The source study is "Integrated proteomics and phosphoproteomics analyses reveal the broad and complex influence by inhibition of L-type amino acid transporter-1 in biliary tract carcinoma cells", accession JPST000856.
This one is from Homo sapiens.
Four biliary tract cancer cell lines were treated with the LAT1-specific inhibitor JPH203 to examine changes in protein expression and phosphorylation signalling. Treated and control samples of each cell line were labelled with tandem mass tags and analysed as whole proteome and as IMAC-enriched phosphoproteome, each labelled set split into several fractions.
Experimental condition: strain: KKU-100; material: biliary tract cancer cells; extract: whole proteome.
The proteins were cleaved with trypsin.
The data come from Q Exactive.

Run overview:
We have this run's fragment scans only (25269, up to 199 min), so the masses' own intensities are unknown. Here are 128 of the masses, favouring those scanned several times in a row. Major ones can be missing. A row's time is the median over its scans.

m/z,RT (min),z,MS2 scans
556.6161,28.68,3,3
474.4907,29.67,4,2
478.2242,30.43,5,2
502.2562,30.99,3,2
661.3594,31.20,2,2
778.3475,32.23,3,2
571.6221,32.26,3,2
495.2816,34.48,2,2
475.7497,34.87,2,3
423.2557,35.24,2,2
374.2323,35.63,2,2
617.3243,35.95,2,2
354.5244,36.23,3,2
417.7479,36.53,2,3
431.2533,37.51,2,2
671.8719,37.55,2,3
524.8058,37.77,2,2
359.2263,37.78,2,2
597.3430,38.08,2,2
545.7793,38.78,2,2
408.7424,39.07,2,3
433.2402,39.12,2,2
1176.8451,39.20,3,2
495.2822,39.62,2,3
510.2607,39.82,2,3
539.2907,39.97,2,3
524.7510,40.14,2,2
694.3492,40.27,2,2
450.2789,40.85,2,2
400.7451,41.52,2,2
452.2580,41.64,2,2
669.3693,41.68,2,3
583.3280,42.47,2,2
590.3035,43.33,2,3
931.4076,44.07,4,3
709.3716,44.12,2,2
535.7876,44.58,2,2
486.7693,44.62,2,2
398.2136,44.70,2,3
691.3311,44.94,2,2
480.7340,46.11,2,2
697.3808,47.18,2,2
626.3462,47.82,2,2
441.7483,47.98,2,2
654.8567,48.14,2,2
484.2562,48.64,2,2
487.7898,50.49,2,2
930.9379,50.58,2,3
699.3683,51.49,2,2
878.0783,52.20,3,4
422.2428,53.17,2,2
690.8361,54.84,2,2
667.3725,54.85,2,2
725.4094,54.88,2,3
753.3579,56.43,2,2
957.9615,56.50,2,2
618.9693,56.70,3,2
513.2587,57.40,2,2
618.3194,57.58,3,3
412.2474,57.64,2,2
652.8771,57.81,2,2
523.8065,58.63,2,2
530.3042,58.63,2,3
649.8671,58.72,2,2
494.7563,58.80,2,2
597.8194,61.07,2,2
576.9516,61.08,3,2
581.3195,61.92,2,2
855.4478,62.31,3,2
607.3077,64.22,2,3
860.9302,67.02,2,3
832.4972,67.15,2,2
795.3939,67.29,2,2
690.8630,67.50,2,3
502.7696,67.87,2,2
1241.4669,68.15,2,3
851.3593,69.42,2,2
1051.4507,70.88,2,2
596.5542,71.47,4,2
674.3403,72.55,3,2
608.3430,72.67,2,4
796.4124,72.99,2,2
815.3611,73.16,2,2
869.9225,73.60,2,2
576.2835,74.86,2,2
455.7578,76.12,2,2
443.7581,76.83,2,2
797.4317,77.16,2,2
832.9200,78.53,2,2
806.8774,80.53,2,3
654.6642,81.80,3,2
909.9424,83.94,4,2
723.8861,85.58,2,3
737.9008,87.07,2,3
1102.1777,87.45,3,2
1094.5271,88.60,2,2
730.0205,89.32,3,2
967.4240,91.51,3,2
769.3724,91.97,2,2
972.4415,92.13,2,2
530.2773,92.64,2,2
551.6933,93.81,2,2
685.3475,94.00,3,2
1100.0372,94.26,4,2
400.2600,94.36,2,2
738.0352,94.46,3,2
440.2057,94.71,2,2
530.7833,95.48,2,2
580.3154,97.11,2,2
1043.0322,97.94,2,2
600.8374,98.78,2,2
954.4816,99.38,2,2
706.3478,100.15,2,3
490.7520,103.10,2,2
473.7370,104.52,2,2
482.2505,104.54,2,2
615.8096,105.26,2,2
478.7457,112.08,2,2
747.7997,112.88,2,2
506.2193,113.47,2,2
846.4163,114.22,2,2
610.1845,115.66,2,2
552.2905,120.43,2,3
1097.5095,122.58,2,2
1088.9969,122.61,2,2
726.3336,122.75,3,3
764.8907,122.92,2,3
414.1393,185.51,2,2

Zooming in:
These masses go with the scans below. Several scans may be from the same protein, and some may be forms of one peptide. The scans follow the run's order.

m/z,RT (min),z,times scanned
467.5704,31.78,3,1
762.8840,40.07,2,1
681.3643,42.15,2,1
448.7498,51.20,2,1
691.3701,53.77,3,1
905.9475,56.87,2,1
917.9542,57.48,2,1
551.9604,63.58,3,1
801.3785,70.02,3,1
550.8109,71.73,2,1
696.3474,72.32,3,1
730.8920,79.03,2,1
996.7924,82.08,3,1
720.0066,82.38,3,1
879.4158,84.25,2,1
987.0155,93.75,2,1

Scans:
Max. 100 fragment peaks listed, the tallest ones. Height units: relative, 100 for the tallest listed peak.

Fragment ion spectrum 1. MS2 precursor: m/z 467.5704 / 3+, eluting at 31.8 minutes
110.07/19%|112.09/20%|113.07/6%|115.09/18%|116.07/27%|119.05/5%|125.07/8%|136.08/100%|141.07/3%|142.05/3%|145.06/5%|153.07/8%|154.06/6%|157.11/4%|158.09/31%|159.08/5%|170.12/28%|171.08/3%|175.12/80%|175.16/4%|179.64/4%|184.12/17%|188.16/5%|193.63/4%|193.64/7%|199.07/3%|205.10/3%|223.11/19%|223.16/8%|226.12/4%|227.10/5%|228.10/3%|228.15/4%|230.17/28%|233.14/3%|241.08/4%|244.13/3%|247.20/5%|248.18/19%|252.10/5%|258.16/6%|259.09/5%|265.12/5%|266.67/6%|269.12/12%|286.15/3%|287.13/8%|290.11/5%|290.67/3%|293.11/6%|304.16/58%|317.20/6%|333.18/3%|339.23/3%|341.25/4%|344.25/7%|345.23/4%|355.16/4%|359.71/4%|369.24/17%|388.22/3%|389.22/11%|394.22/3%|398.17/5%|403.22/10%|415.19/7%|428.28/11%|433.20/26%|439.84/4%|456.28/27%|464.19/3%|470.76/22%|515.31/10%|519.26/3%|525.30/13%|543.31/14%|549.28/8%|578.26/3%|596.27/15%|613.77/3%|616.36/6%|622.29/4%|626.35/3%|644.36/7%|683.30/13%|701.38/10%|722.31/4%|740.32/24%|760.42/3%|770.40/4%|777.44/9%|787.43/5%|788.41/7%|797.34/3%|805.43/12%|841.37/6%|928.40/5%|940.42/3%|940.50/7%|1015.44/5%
Ranking:
* (tmt)-RSSTGSYEER (very strong)
Annotation: 136.08: imm Y, 175.12: y(1), 304.16: y(2), 158.09: y(1)-NH3, 230.17: cleaved tag, 456.28: b(2)-NH3, 433.20: y(3), 740.32: y(6), 112.09: imm R-NH3, 596.27: y(4), 543.31: b(3)-NH3, 683.30: y(5), 805.43: b(6), 701.38: b(5)-NH3, 403.22: b(6)++, 777.44: a(6), 287.13: y(2)-NH3, 549.28: b(8)++, 788.41: b(6)-NH3, 193.64: b(1)++, 415.19: y(3)-H2O, 644.36: b(4)-NH3, 293.11: YE internal, 841.37: y(7), 265.12: YE-CO internal, 145.06: GS internal, 787.43: b(6)-H2O, 259.09: EE internal, 928.40: y(8), 1015.44: y(9), 159.08: TG internal, 157.11: y(1)-H2O, 359.71: b(5)++, 722.31: y(6)-H2O, 241.08: EE-H2O internal, 141.07: TG-H2O internal, 286.15: y(2)-H2O, 578.26: y(4)-H2O, 394.22: b(6)-H2O++

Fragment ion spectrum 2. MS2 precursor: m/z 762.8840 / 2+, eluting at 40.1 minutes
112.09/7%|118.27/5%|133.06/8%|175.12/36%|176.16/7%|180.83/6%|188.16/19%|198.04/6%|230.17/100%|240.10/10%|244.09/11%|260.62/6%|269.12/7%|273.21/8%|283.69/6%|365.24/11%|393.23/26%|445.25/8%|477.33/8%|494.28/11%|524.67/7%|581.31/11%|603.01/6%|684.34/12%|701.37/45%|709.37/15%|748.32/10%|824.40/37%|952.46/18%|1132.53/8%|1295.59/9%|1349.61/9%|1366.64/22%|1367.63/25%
Ranking:
* (tmt)-YTSQDQQAAQR (very strong)
Annotation: 230.17: cleaved tag, 701.37: y(6), 824.40: b(5), 175.12: y(1), 393.23: b(1), 952.46: b(6), 709.37: b(4), 684.34: y(6)-NH3, 494.28: b(2), 244.09: QD internal, 365.24: a(1), 581.31: b(3), 445.25: y(4), 1132.53: y(10), 112.09: imm R-NH3

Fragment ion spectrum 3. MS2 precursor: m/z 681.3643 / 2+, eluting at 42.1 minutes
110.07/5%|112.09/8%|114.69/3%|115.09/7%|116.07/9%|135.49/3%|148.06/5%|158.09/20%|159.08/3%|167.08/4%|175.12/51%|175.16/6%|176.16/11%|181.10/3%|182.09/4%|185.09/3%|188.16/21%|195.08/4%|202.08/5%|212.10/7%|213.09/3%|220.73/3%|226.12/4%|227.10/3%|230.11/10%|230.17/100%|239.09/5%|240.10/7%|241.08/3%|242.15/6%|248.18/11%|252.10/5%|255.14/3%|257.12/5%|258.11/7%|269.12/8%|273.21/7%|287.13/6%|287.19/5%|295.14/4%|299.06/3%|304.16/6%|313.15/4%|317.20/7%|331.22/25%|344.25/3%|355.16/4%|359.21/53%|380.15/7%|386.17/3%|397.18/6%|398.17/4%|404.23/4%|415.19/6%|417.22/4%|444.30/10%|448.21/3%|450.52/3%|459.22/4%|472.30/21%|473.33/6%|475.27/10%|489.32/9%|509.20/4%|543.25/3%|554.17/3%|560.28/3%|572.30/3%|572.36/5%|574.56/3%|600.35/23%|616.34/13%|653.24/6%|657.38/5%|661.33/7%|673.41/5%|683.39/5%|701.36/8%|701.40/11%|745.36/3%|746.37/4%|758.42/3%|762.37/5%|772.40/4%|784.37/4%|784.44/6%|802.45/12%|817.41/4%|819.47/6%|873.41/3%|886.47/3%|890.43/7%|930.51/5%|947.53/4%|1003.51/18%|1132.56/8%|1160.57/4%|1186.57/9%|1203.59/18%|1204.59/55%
Ranking:
* (tmt)-EIQTTQQER (very strong)
Annotation: 230.17: cleaved tag, 359.21: b(1), 175.12: y(1), 331.22: a(1), 600.35: b(3), 472.30: b(2), 158.09: y(1)-NH3, 1003.51: y(8), 802.45: b(5), 701.40: b(4), 444.30: a(2), 112.09: imm R-NH3, 890.43: y(7), 661.33: y(5), 287.13: y(2)-NH3, 784.44: b(5)-H2O, 415.19: y(3)-NH3, 304.16: y(2), 930.51: b(6), 683.39: b(4)-H2O, 572.36: a(3), 673.41: a(4), 762.37: y(6), 459.22: QTTQ internal, 386.17: QQE internal, 543.25: y(4)-NH3, 873.41: y(7)-NH3, 560.28: y(4)

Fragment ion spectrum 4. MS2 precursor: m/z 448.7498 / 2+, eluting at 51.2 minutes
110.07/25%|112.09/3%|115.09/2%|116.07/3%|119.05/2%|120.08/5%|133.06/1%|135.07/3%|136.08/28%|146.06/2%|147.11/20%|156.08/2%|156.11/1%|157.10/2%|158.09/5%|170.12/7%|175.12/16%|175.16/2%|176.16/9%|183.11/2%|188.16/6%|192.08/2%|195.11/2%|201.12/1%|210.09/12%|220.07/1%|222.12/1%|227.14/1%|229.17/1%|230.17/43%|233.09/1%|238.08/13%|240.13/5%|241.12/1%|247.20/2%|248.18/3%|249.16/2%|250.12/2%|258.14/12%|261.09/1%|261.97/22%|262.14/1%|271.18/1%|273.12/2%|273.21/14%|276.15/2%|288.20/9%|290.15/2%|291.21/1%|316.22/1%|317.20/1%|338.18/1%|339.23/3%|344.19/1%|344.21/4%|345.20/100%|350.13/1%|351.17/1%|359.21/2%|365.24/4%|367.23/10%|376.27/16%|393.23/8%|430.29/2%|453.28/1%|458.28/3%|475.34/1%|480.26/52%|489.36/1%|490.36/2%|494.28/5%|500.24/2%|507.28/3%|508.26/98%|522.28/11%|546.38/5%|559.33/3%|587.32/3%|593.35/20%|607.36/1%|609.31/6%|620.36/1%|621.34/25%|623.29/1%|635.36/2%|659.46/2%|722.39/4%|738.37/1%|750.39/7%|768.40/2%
Ranking: none found

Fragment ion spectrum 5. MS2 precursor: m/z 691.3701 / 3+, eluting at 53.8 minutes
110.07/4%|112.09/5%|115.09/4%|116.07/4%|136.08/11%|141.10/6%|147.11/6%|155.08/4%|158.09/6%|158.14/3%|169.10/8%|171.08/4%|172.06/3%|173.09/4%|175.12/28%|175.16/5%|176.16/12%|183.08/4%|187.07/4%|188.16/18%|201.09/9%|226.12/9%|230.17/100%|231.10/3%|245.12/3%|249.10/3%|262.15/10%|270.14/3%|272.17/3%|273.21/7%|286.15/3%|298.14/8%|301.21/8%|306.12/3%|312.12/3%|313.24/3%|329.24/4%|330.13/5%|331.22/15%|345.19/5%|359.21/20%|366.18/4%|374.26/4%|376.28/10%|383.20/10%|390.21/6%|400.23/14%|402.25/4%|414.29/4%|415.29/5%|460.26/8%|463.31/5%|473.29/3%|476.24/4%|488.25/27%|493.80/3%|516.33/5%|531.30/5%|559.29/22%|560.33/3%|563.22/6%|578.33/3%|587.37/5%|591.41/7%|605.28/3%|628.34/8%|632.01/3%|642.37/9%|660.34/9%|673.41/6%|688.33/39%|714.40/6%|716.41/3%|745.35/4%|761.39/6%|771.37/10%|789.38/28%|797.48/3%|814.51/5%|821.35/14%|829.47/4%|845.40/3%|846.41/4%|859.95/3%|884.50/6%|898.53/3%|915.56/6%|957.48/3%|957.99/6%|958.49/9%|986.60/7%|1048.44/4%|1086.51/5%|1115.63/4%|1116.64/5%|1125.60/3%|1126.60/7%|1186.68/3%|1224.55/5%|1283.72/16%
Ranking:
* (tmt)-EEAETPAEATGK(tmt)PQR (very strong)
Annotation: 230.17: cleaved tag, 688.33: b(4), 175.12: y(1), 789.38: b(5), 488.25: b(2), 559.29: b(3), 359.21: b(1), 1283.72: y(10), 331.22: a(1), 400.23: y(3), 383.20: y(3)-NH3, 771.37: b(5)-H2O, 660.34: a(4), 642.37: y(10)++, 298.14: PAE internal, 460.26: a(2), 986.60: y(7), 915.56: y(6), 761.39: a(5), 158.09: y(1)-NH3, 587.37: ATGK(tmt) internal, 112.09: imm R-NH3, 516.33: TGK(tmt) internal, 1086.51: b(8), 1116.64: y(8) isotope, 531.30: a(3), 330.13: EAE internal, 814.51: y(5), 1115.63: y(8), 312.12: EAE-H2O internal, 1186.68: y(9), 898.53: y(6)-NH3, 957.48: b(7), 797.48: y(5)-NH3, 493.80: y(7)++, 286.15: y(2)-NH3, 270.14: TPA internal

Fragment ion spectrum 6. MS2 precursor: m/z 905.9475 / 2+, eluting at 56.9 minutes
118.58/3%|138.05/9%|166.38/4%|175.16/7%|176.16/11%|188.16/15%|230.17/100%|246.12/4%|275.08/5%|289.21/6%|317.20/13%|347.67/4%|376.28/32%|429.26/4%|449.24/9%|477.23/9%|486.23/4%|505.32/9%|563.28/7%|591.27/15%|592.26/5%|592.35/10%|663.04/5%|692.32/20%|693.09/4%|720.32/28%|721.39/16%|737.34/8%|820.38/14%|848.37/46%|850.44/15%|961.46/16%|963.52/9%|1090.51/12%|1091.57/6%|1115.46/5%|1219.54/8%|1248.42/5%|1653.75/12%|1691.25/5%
Ranking:
* (tmt)-SC(cam)NEQIEESEK(tmt) (very strong)
Annotation: 230.17: cleaved tag, 848.37: b(5), 376.28: y(1), 720.32: b(4), 692.32: a(4), 961.46: b(6), 721.39: y(4), 850.44: y(5), 591.27: b(3), 820.38: a(5), 317.20: b(1), 1090.51: b(7), 592.35: y(3), 963.52: y(6), 477.23: b(2), 449.24: a(2), 505.32: y(2), 1219.54: b(8), 563.28: a(3), 289.21: a(1), 1091.57: y(7), 275.08: C(cam)N internal

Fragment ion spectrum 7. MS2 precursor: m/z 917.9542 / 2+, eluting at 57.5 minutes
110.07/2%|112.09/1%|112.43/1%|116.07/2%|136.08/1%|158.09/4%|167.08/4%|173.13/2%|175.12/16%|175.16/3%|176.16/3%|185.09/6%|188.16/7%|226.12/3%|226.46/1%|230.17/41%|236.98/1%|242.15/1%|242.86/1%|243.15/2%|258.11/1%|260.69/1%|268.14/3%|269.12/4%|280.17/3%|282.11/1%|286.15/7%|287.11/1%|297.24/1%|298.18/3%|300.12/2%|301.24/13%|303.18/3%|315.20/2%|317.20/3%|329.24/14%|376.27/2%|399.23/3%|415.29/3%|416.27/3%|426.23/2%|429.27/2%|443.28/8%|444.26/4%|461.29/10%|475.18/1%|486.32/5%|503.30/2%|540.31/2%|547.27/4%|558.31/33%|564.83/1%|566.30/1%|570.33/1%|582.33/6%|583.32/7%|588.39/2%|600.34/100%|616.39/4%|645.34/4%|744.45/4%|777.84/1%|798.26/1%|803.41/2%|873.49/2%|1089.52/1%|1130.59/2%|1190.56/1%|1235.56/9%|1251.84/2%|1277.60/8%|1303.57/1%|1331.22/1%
Ranking:
* (tmt)-VNN(deam)STGTSEDPSLQR (weak)
* (tmt)-VN(deam)NSTGTSEDPSLQR (weak)
Annotation (best match): 600.34: y(5), 230.17: cleaved tag, 558.31: b(3), 175.12: y(1), 329.24: b(1), 301.24: a(1), 1235.56: b(10), 443.28: b(2), 1277.60: y(12), 583.32: y(5)-NH3, 286.15: y(2)-NH3, 185.09: PS internal, 582.33: y(5)-H2O, 167.08: PS-H2O internal, 158.09: y(1)-NH3, 645.34: b(4), 416.27: y(3), 298.18: PSL internal, 415.29: a(2), 399.23: y(3)-NH3, 280.17: PSL-H2O internal, 303.18: y(2), 426.23: PSLQ internal, 803.41: b(6), 300.12: DPS internal, 1089.52: y(10), 112.09: imm R-NH3, 242.15: LQ internal, 1190.56: y(11), 282.11: DPS-H2O internal

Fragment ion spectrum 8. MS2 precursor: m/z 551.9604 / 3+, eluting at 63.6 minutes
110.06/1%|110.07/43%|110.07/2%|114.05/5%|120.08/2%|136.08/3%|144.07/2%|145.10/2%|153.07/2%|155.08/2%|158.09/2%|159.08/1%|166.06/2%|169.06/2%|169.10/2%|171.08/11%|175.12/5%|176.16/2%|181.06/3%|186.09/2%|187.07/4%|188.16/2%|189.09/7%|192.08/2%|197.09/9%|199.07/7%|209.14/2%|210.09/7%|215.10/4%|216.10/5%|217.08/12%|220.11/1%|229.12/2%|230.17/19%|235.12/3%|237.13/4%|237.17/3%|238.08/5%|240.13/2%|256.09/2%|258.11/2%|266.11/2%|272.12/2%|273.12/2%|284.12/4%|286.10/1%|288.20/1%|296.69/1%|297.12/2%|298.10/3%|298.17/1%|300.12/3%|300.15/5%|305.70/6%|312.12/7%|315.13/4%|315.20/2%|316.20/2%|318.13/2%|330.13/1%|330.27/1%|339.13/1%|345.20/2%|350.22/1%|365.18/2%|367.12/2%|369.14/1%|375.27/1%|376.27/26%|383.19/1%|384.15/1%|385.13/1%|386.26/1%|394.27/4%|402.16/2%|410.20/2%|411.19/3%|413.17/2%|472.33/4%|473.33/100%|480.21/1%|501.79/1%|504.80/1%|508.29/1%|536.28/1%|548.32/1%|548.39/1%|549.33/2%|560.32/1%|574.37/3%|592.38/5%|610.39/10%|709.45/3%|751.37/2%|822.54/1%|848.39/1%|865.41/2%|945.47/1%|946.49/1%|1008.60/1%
Ranking:
* (ac)-ATDTSQGELVHPK(tmt) (very strong)
Annotation: 473.33: y(2), 110.07: imm H, 376.27: y(1), 230.17: cleaved tag, 217.08: TD internal, 171.08: TS-H2O internal, 610.39: y(3), 197.09: b(2)-H2O, 199.07: TD-H2O internal, 312.12: b(3)-H2O, 189.09: TS internal, 305.70: y(3)++, 216.10: SQ internal, 114.05: b(1), 300.15: GEL internal, 592.38: y(3)-H2O, 237.13: VH internal, 315.13: QGE internal, 187.07: GE internal, 215.10: b(2), 300.12: TDT-H2O internal, 709.45: y(4), 235.12: HP internal, 237.17: y(2)++, 186.09: QG internal, 273.12: SQG internal, 402.16: SQGE internal, 413.17: b(4)-H2O, 158.09: QG-CO internal, 209.14: VH-CO internal, 169.06: GE-H2O internal, 297.12: QGE-H2O internal, 318.13: TDT internal, 350.22: LVH internal, 822.54: y(5), 1008.60: y(7), 504.80: y(7)++, 159.08: GE-CO internal, 560.32: y(8)-NH3++, 330.13: b(3)

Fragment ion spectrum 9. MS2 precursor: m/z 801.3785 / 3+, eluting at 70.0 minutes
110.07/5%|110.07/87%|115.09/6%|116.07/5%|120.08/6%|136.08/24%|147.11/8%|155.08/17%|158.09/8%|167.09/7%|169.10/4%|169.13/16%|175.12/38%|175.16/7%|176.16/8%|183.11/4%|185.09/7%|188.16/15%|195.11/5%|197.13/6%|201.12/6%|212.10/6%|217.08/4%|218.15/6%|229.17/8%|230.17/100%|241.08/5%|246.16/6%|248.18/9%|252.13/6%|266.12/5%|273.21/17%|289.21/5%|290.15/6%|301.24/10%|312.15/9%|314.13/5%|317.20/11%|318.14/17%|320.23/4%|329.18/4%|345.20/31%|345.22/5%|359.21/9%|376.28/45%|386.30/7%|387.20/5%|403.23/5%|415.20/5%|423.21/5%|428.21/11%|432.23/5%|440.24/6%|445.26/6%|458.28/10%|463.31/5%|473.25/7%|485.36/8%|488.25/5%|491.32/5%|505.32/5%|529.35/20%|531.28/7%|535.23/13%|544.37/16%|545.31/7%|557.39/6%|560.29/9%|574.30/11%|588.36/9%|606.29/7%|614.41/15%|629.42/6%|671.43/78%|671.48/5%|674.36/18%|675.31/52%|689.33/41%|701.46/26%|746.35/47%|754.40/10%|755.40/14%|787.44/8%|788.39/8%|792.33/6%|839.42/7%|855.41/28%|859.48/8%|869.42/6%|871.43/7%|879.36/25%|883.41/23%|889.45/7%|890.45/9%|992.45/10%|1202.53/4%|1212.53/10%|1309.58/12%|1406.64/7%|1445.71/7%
Ranking:
* (tmt)-SQEDGHIPPGYISQEAC(cam)ER (very strong)
Annotation: 230.17: cleaved tag, 110.07: imm H, 746.35: b(5), 689.33: b(4), 175.12: y(1), 855.41: a(6), 879.36: y(7), 136.08: imm Y, 883.41: b(6), 318.14: PGY internal, 535.23: y(4), 1309.58: y(11), 574.30: b(3), 317.20: b(1), 992.45: y(8), 1212.53: y(10), 158.09: y(1)-NH3, 1406.64: y(12), 445.26: b(2), 252.13: PPG internal, 792.33: y(6), 415.20: PPGY internal, 289.21: a(1), 329.18: ISQ internal

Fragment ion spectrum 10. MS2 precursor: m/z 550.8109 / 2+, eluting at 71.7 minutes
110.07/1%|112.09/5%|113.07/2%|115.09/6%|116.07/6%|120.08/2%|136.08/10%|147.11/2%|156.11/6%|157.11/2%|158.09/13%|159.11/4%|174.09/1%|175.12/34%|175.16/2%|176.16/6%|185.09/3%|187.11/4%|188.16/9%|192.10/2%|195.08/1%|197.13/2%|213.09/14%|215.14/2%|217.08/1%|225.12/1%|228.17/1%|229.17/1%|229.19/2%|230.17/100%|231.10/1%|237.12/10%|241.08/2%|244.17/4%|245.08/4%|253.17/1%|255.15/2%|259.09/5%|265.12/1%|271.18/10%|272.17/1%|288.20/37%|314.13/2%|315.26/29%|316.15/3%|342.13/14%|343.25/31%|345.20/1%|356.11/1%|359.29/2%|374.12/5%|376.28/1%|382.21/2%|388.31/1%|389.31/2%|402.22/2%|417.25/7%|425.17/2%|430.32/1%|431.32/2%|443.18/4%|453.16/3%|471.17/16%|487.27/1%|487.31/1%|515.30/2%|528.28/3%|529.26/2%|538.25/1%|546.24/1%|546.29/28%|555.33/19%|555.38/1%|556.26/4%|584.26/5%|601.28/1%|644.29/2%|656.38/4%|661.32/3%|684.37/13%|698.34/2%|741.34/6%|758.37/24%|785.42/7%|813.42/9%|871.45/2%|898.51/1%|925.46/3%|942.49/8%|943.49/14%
Ranking:
* (tmt)-IPDEELR (very strong)
Annotation: 230.17: cleaved tag, 288.20: y(2), 175.12: y(1), 343.25: b(1), 315.26: a(1), 546.29: y(4), 758.37: y(6), 555.33: b(3), 471.17: PDEE internal, 342.13: PDE internal, 213.09: PD internal, 158.09: y(1)-NH3, 684.37: b(4), 271.18: y(2)-NH3, 813.42: b(5), 417.25: y(3), 785.42: a(5), 741.34: y(6)-NH3, 112.09: imm R-NH3, 584.26: PDEEL internal, 374.12: DEE internal, 259.09: EE internal, 656.38: a(4), 245.08: DE internal, 185.09: PD-CO internal, 528.28: y(4)-H2O, 661.32: y(5), 157.11: y(1)-H2O, 644.29: y(5)-NH3, 241.08: EE-H2O internal, 529.26: y(4)-NH3, 217.08: DE-CO internal, 356.11: DEE-H2O internal, 231.10: EE-CO internal

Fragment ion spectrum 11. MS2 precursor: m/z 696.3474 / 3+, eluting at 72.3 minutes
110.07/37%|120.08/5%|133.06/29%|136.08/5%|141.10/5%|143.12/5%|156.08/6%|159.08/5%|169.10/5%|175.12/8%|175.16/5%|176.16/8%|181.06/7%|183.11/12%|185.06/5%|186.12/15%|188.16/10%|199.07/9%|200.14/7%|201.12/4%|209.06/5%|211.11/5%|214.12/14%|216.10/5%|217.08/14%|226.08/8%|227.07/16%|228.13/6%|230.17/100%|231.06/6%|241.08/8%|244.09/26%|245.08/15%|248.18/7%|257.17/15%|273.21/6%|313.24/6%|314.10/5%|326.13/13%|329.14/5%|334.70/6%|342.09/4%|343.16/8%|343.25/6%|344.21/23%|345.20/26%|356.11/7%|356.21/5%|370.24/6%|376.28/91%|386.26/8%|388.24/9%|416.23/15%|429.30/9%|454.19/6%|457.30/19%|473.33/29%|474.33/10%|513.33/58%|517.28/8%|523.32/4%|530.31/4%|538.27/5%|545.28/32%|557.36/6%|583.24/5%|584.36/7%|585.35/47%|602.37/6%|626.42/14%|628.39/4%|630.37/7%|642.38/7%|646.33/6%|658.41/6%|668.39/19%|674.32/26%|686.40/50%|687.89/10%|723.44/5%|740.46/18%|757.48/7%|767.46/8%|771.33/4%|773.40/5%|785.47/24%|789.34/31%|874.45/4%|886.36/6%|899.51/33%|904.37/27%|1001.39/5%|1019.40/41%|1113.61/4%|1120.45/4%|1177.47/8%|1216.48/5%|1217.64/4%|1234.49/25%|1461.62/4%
Ranking:
* (tmt)-DAEEDDDTGGINLHK(tmt) (very strong)
Annotation: 230.17: cleaved tag, 376.28: y(1), 513.33: y(2), 1019.40: b(7), 110.07: imm H, 545.28: b(3), 789.34: b(5), 904.37: b(6), 345.20: b(1), 674.32: b(4), 1234.49: b(10), 740.46: y(4), 257.17: y(2)++, 416.23: b(2), 626.42: y(3), 388.24: a(2), 1177.47: b(9), 517.28: a(3), 228.13: GGI internal, 886.36: b(6)-H2O, 646.33: a(4), 1001.39: b(7)-H2O, 723.44: y(4)-NH3, 216.10: TGG internal, 1216.48: b(10)-H2O, 1120.45: b(8), 1461.62: b(12), 771.33: b(5)-H2O

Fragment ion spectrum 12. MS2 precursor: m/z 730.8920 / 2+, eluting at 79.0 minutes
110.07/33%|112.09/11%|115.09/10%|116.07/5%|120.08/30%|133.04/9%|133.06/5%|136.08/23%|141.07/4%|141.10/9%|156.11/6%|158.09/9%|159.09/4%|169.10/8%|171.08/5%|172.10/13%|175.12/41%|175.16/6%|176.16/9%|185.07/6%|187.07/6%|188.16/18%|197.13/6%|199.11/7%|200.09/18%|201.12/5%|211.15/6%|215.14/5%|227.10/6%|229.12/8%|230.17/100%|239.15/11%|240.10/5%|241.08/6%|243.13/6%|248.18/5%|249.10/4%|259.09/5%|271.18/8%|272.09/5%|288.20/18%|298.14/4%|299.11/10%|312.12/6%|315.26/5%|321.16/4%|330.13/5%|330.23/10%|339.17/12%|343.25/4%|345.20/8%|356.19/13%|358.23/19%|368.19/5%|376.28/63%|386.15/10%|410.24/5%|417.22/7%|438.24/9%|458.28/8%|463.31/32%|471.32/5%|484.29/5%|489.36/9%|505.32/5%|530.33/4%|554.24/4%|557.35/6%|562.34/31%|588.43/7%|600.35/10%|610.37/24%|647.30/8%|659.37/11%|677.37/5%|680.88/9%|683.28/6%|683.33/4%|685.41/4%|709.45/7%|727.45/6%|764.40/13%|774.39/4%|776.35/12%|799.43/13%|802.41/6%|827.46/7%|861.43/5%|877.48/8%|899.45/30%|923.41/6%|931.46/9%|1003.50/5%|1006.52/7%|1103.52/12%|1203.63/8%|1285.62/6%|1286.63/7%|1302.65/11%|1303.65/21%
Ranking:
* (tmt)-QLESN(deam)EIEIR (strong)
Annotation: 230.17: cleaved tag, 175.12: y(1), 358.23: b(1), 288.20: y(2), 659.37: y(5), 112.09: imm R-NH3, 330.23: a(1), 600.35: b(3), 158.09: y(1)-NH3, 931.46: b(6), 271.18: y(2)-NH3, 802.41: b(5), 471.32: b(2), 861.43: y(7), 530.33: y(4), 774.39: y(6)

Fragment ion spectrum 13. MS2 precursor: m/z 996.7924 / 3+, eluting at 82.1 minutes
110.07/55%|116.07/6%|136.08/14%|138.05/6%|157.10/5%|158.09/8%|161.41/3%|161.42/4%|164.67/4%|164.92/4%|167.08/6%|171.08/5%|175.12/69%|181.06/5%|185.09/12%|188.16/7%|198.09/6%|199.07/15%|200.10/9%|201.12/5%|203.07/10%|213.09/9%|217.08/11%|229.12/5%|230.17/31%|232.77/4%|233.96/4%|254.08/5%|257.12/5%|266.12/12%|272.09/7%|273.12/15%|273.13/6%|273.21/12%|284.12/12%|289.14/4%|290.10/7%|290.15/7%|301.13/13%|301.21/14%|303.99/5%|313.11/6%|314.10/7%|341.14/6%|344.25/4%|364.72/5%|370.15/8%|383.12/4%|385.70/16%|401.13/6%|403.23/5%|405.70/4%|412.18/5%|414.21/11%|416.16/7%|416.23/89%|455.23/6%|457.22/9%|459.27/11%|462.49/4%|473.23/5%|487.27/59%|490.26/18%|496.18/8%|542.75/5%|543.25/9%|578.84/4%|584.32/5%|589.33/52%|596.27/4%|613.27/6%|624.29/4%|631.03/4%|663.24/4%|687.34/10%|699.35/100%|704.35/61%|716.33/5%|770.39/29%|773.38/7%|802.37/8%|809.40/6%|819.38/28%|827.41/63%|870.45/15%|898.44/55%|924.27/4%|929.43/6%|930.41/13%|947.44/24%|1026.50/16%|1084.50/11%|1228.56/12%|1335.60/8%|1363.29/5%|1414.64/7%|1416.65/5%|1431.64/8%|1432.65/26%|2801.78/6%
Ranking:
* (tmt)-ADAPDAGAQSDSELPSYHQN(deam)DVSLDR (very strong)
Annotation: 699.35: b(5), 416.23: b(2), 175.12: y(1), 827.41: b(7), 704.35: y(6), 487.27: b(3), 110.07: imm H, 898.44: b(8), 589.33: y(5), 230.17: cleaved tag, 770.39: b(6), 819.38: y(7), 947.44: y(8), 490.26: y(4), 1026.50: b(9), 870.45: a(8), 199.07: SE-H2O internal, 273.12: y(2)-NH3, 136.08: imm Y, 301.21: b(1), 930.41: y(8)-NH3, 301.13: YH internal, 273.21: a(1), 1228.56: b(11), 284.12: DAP internal, 266.12: HQ internal, 185.09: PS internal, 459.27: a(3), 217.08: SE internal, 1084.50: y(9), 203.07: SD internal, 687.34: y(6)-NH3, 200.10: AQ internal, 213.09: PD internal, 496.18: HQN(deam)D internal, 1431.64: y(12), 158.09: y(1)-NH3, 272.09: SDS-H2O internal, 290.10: SDS internal, 290.15: y(2), 341.14: PDAG internal, 613.27: PSYHQ internal, 929.43: y(8)-H2O, 273.13: YH-CO internal, 809.40: b(7)-H2O, 167.08: PS-H2O internal, 229.12: LD internal, 473.23: y(4)-NH3, 201.12: SL internal, 403.23: y(3), 412.18: PDAGA internal, 542.75: y(9)++, 257.12: GAQ internal, 157.10: PS-CO internal, 584.32: b(4), 624.29: y(10)++

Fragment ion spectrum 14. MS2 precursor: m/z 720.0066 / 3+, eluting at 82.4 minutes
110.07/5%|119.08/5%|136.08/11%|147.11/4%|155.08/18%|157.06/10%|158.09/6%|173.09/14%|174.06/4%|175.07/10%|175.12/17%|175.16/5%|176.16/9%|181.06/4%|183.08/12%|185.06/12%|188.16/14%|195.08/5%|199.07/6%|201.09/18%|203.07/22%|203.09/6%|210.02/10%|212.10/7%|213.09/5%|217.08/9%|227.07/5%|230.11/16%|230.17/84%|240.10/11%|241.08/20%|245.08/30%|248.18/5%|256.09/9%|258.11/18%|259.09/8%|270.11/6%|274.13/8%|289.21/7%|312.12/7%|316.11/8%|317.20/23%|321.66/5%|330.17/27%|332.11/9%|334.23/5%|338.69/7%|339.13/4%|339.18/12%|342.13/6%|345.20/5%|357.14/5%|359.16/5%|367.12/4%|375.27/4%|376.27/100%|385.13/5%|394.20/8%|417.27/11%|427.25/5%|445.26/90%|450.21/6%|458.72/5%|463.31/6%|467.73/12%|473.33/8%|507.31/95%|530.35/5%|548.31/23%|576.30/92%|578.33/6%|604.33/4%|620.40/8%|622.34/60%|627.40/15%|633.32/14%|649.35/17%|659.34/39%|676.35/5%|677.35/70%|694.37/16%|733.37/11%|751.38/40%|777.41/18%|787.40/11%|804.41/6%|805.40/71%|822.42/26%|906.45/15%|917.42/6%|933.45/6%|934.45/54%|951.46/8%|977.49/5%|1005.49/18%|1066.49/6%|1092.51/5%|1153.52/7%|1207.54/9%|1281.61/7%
Ranking:
* (tmt)-SQMTQEASDEAEDMK(tmt) (very strong)
Annotation: 376.27: y(1), 507.31: y(2), 576.30: b(3), 445.26: b(2), 230.17: cleaved tag, 805.40: b(5), 677.35: b(4), 622.34: y(3), 934.45: b(6), 751.38: y(4), 659.34: b(4)-H2O, 245.08: DE internal, 822.42: y(5), 548.31: a(3), 317.20: b(1), 203.07: SD internal, 1005.49: b(7), 201.09: EA internal, 777.41: a(5), 258.11: QE internal, 649.35: a(4), 230.11: TQ internal, 906.45: a(6), 173.09: EA-CO internal, 183.08: EA-H2O internal, 185.06: SD-H2O internal, 787.40: b(5)-H2O, 733.37: y(4)-H2O, 240.10: QE-H2O internal, 417.27: a(2), 175.07: SD-CO internal, 332.11: SDE internal, 217.08: DE-CO internal, 1207.54: b(9), 951.46: y(6), 316.11: DEA internal, 212.10: TQ-H2O internal, 1153.52: y(8), 289.21: a(1), 917.42: b(6)-NH3, 933.45: y(6)-H2O, 804.41: y(5)-H2O, 1066.49: y(7), 227.07: DE-H2O internal, 427.25: b(2)-H2O, 977.49: a(7), 1092.51: b(8), 359.16: TQE internal, 604.33: y(3)-H2O

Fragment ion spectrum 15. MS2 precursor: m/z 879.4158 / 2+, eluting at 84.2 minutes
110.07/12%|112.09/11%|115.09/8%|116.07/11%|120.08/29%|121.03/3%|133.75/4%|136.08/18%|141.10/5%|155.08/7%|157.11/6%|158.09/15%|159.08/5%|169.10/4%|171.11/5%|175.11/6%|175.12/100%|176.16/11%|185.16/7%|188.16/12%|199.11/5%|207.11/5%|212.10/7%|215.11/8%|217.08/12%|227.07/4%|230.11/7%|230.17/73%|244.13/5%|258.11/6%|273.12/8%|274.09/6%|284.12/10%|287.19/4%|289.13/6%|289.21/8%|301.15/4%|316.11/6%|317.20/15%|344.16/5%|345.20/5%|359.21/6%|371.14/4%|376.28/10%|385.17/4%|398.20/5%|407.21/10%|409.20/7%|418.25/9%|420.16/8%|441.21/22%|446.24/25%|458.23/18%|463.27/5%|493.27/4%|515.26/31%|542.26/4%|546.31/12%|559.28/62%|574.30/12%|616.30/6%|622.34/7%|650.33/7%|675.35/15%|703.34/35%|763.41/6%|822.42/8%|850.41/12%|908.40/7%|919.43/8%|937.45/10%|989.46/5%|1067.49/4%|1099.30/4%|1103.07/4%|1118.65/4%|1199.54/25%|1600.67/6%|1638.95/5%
Ranking:
* (tmt)-SEQEFSFDTPADR (very strong)
Annotation: 175.12: y(1), 230.17: cleaved tag, 559.28: y(5), 703.34: b(4), 120.08: imm F, 1199.54: b(8), 446.24: b(2), 441.21: y(4)-NH3, 458.23: y(4), 317.20: b(1), 158.09: y(1)-NH3, 675.35: a(4), 217.08: DT internal, 574.30: b(3), 546.31: a(3), 850.41: b(5), 112.09: imm R-NH3, 937.45: b(6), 284.12: PAD internal, 418.25: a(2), 919.43: b(6)-H2O, 273.12: y(2)-NH3, 822.42: a(5), 289.21: a(1), 908.40: y(8), 230.11: EQ-CO internal, 157.11: y(1)-H2O, 258.11: EQ internal, 344.16: y(3)-NH3, 171.11: TP-CO internal, 199.11: TP internal, 141.10: PA-CO internal, 385.17: DTPA internal, 1067.49: b(7)-NH3, 169.10: PA internal, 542.26: y(5)-NH3

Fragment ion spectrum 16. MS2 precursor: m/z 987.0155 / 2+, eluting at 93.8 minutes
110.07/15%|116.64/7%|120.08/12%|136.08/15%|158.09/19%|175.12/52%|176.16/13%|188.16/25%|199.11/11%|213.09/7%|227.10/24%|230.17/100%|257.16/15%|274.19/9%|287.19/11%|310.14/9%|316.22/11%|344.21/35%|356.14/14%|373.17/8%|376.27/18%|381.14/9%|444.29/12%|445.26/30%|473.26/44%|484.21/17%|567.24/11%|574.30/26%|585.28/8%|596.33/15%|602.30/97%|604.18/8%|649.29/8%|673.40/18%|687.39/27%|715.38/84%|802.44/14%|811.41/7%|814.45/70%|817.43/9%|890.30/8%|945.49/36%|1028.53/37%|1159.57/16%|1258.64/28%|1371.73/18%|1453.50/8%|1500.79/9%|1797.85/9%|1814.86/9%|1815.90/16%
Ranking:
* (tmt)-NEEIVMPEEQTGLVR (very strong)
Annotation: 230.17: cleaved tag, 602.30: b(3), 715.38: b(4), 814.45: b(5), 175.12: y(1), 473.26: b(2), 1028.53: y(9), 945.49: b(6), 344.21: b(1), 445.26: a(2), 1258.64: y(11), 687.39: a(4), 574.30: a(3), 227.10: PE internal, 158.09: y(1)-NH3, 1371.73: y(12), 673.40: y(6), 484.21: PEEQ internal, 1159.57: y(10), 257.16: y(2)-NH3, 356.14: PEE internal, 802.44: y(7), 444.29: y(4), 316.22: a(1), 199.11: PE-CO internal, 274.19: y(2), 585.28: b(3)-NH3

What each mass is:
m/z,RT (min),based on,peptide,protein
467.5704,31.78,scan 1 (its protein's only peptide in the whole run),(tmt)-RSSTGSYEER,FEZ2 (rests on one peptide)
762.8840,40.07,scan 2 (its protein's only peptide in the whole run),(tmt)-YTSQDQQAAQR,GIMAP2 (rests on one peptide)
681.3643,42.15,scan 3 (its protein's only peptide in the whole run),(tmt)-EIQTTQQER,BUB1B (rests on one peptide)
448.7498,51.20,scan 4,unlabelled,-
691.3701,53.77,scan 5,(tmt)-EEAETPAEATGK(tmt)PQR,KRI1
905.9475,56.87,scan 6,(tmt)-SC(cam)NEQIEESEK(tmt),SCAF11
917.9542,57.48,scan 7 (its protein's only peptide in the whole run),(tmt)-VNN(deam)STGTSEDPSLQR (site uncertain),BAIAP2L1 (rests on one peptide)
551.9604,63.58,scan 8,(ac)-ATDTSQGELVHPK(tmt),HP1BP3
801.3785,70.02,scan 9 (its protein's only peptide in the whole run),(tmt)-SQEDGHIPPGYISQEAC(cam)ER,TRIOBP (rests on one peptide)
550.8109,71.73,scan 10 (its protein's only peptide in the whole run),(tmt)-IPDEELR,SH3GL1 (or a close relative) (rests on one peptide)
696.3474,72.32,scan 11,(tmt)-DAEEDDDTGGINLHK(tmt),DDX10
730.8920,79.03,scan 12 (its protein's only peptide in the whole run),(tmt)-QLESN(deam)EIEIR,RASSF8 (rests on one peptide)
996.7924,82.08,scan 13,(tmt)-ADAPDAGAQSDSELPSYHQN(deam)DVSLDR,GBF1
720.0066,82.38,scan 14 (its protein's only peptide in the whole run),(tmt)-SQMTQEASDEAEDMK(tmt),RAI14 (rests on one peptide)
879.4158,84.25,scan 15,(tmt)-SEQEFSFDTPADR,SCAF11
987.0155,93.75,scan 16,(tmt)-NEEIVMPEEQTGLVR,GBF1

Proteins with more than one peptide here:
- Scans 6 and 15: 2 peptides of Protein SCAF11 (SCAF11, Q99590). These scans cover residues 449-459 and 1127-1139 of its 1463 residues.
- Scans 13 and 16: 2 peptides of Golgi-specific brefeldin A-resistance guanine nucleotide exchange factor 1 (GBF1, Q92538). These scans cover residues 882-896 and 1290-1315 of its 1860 residues.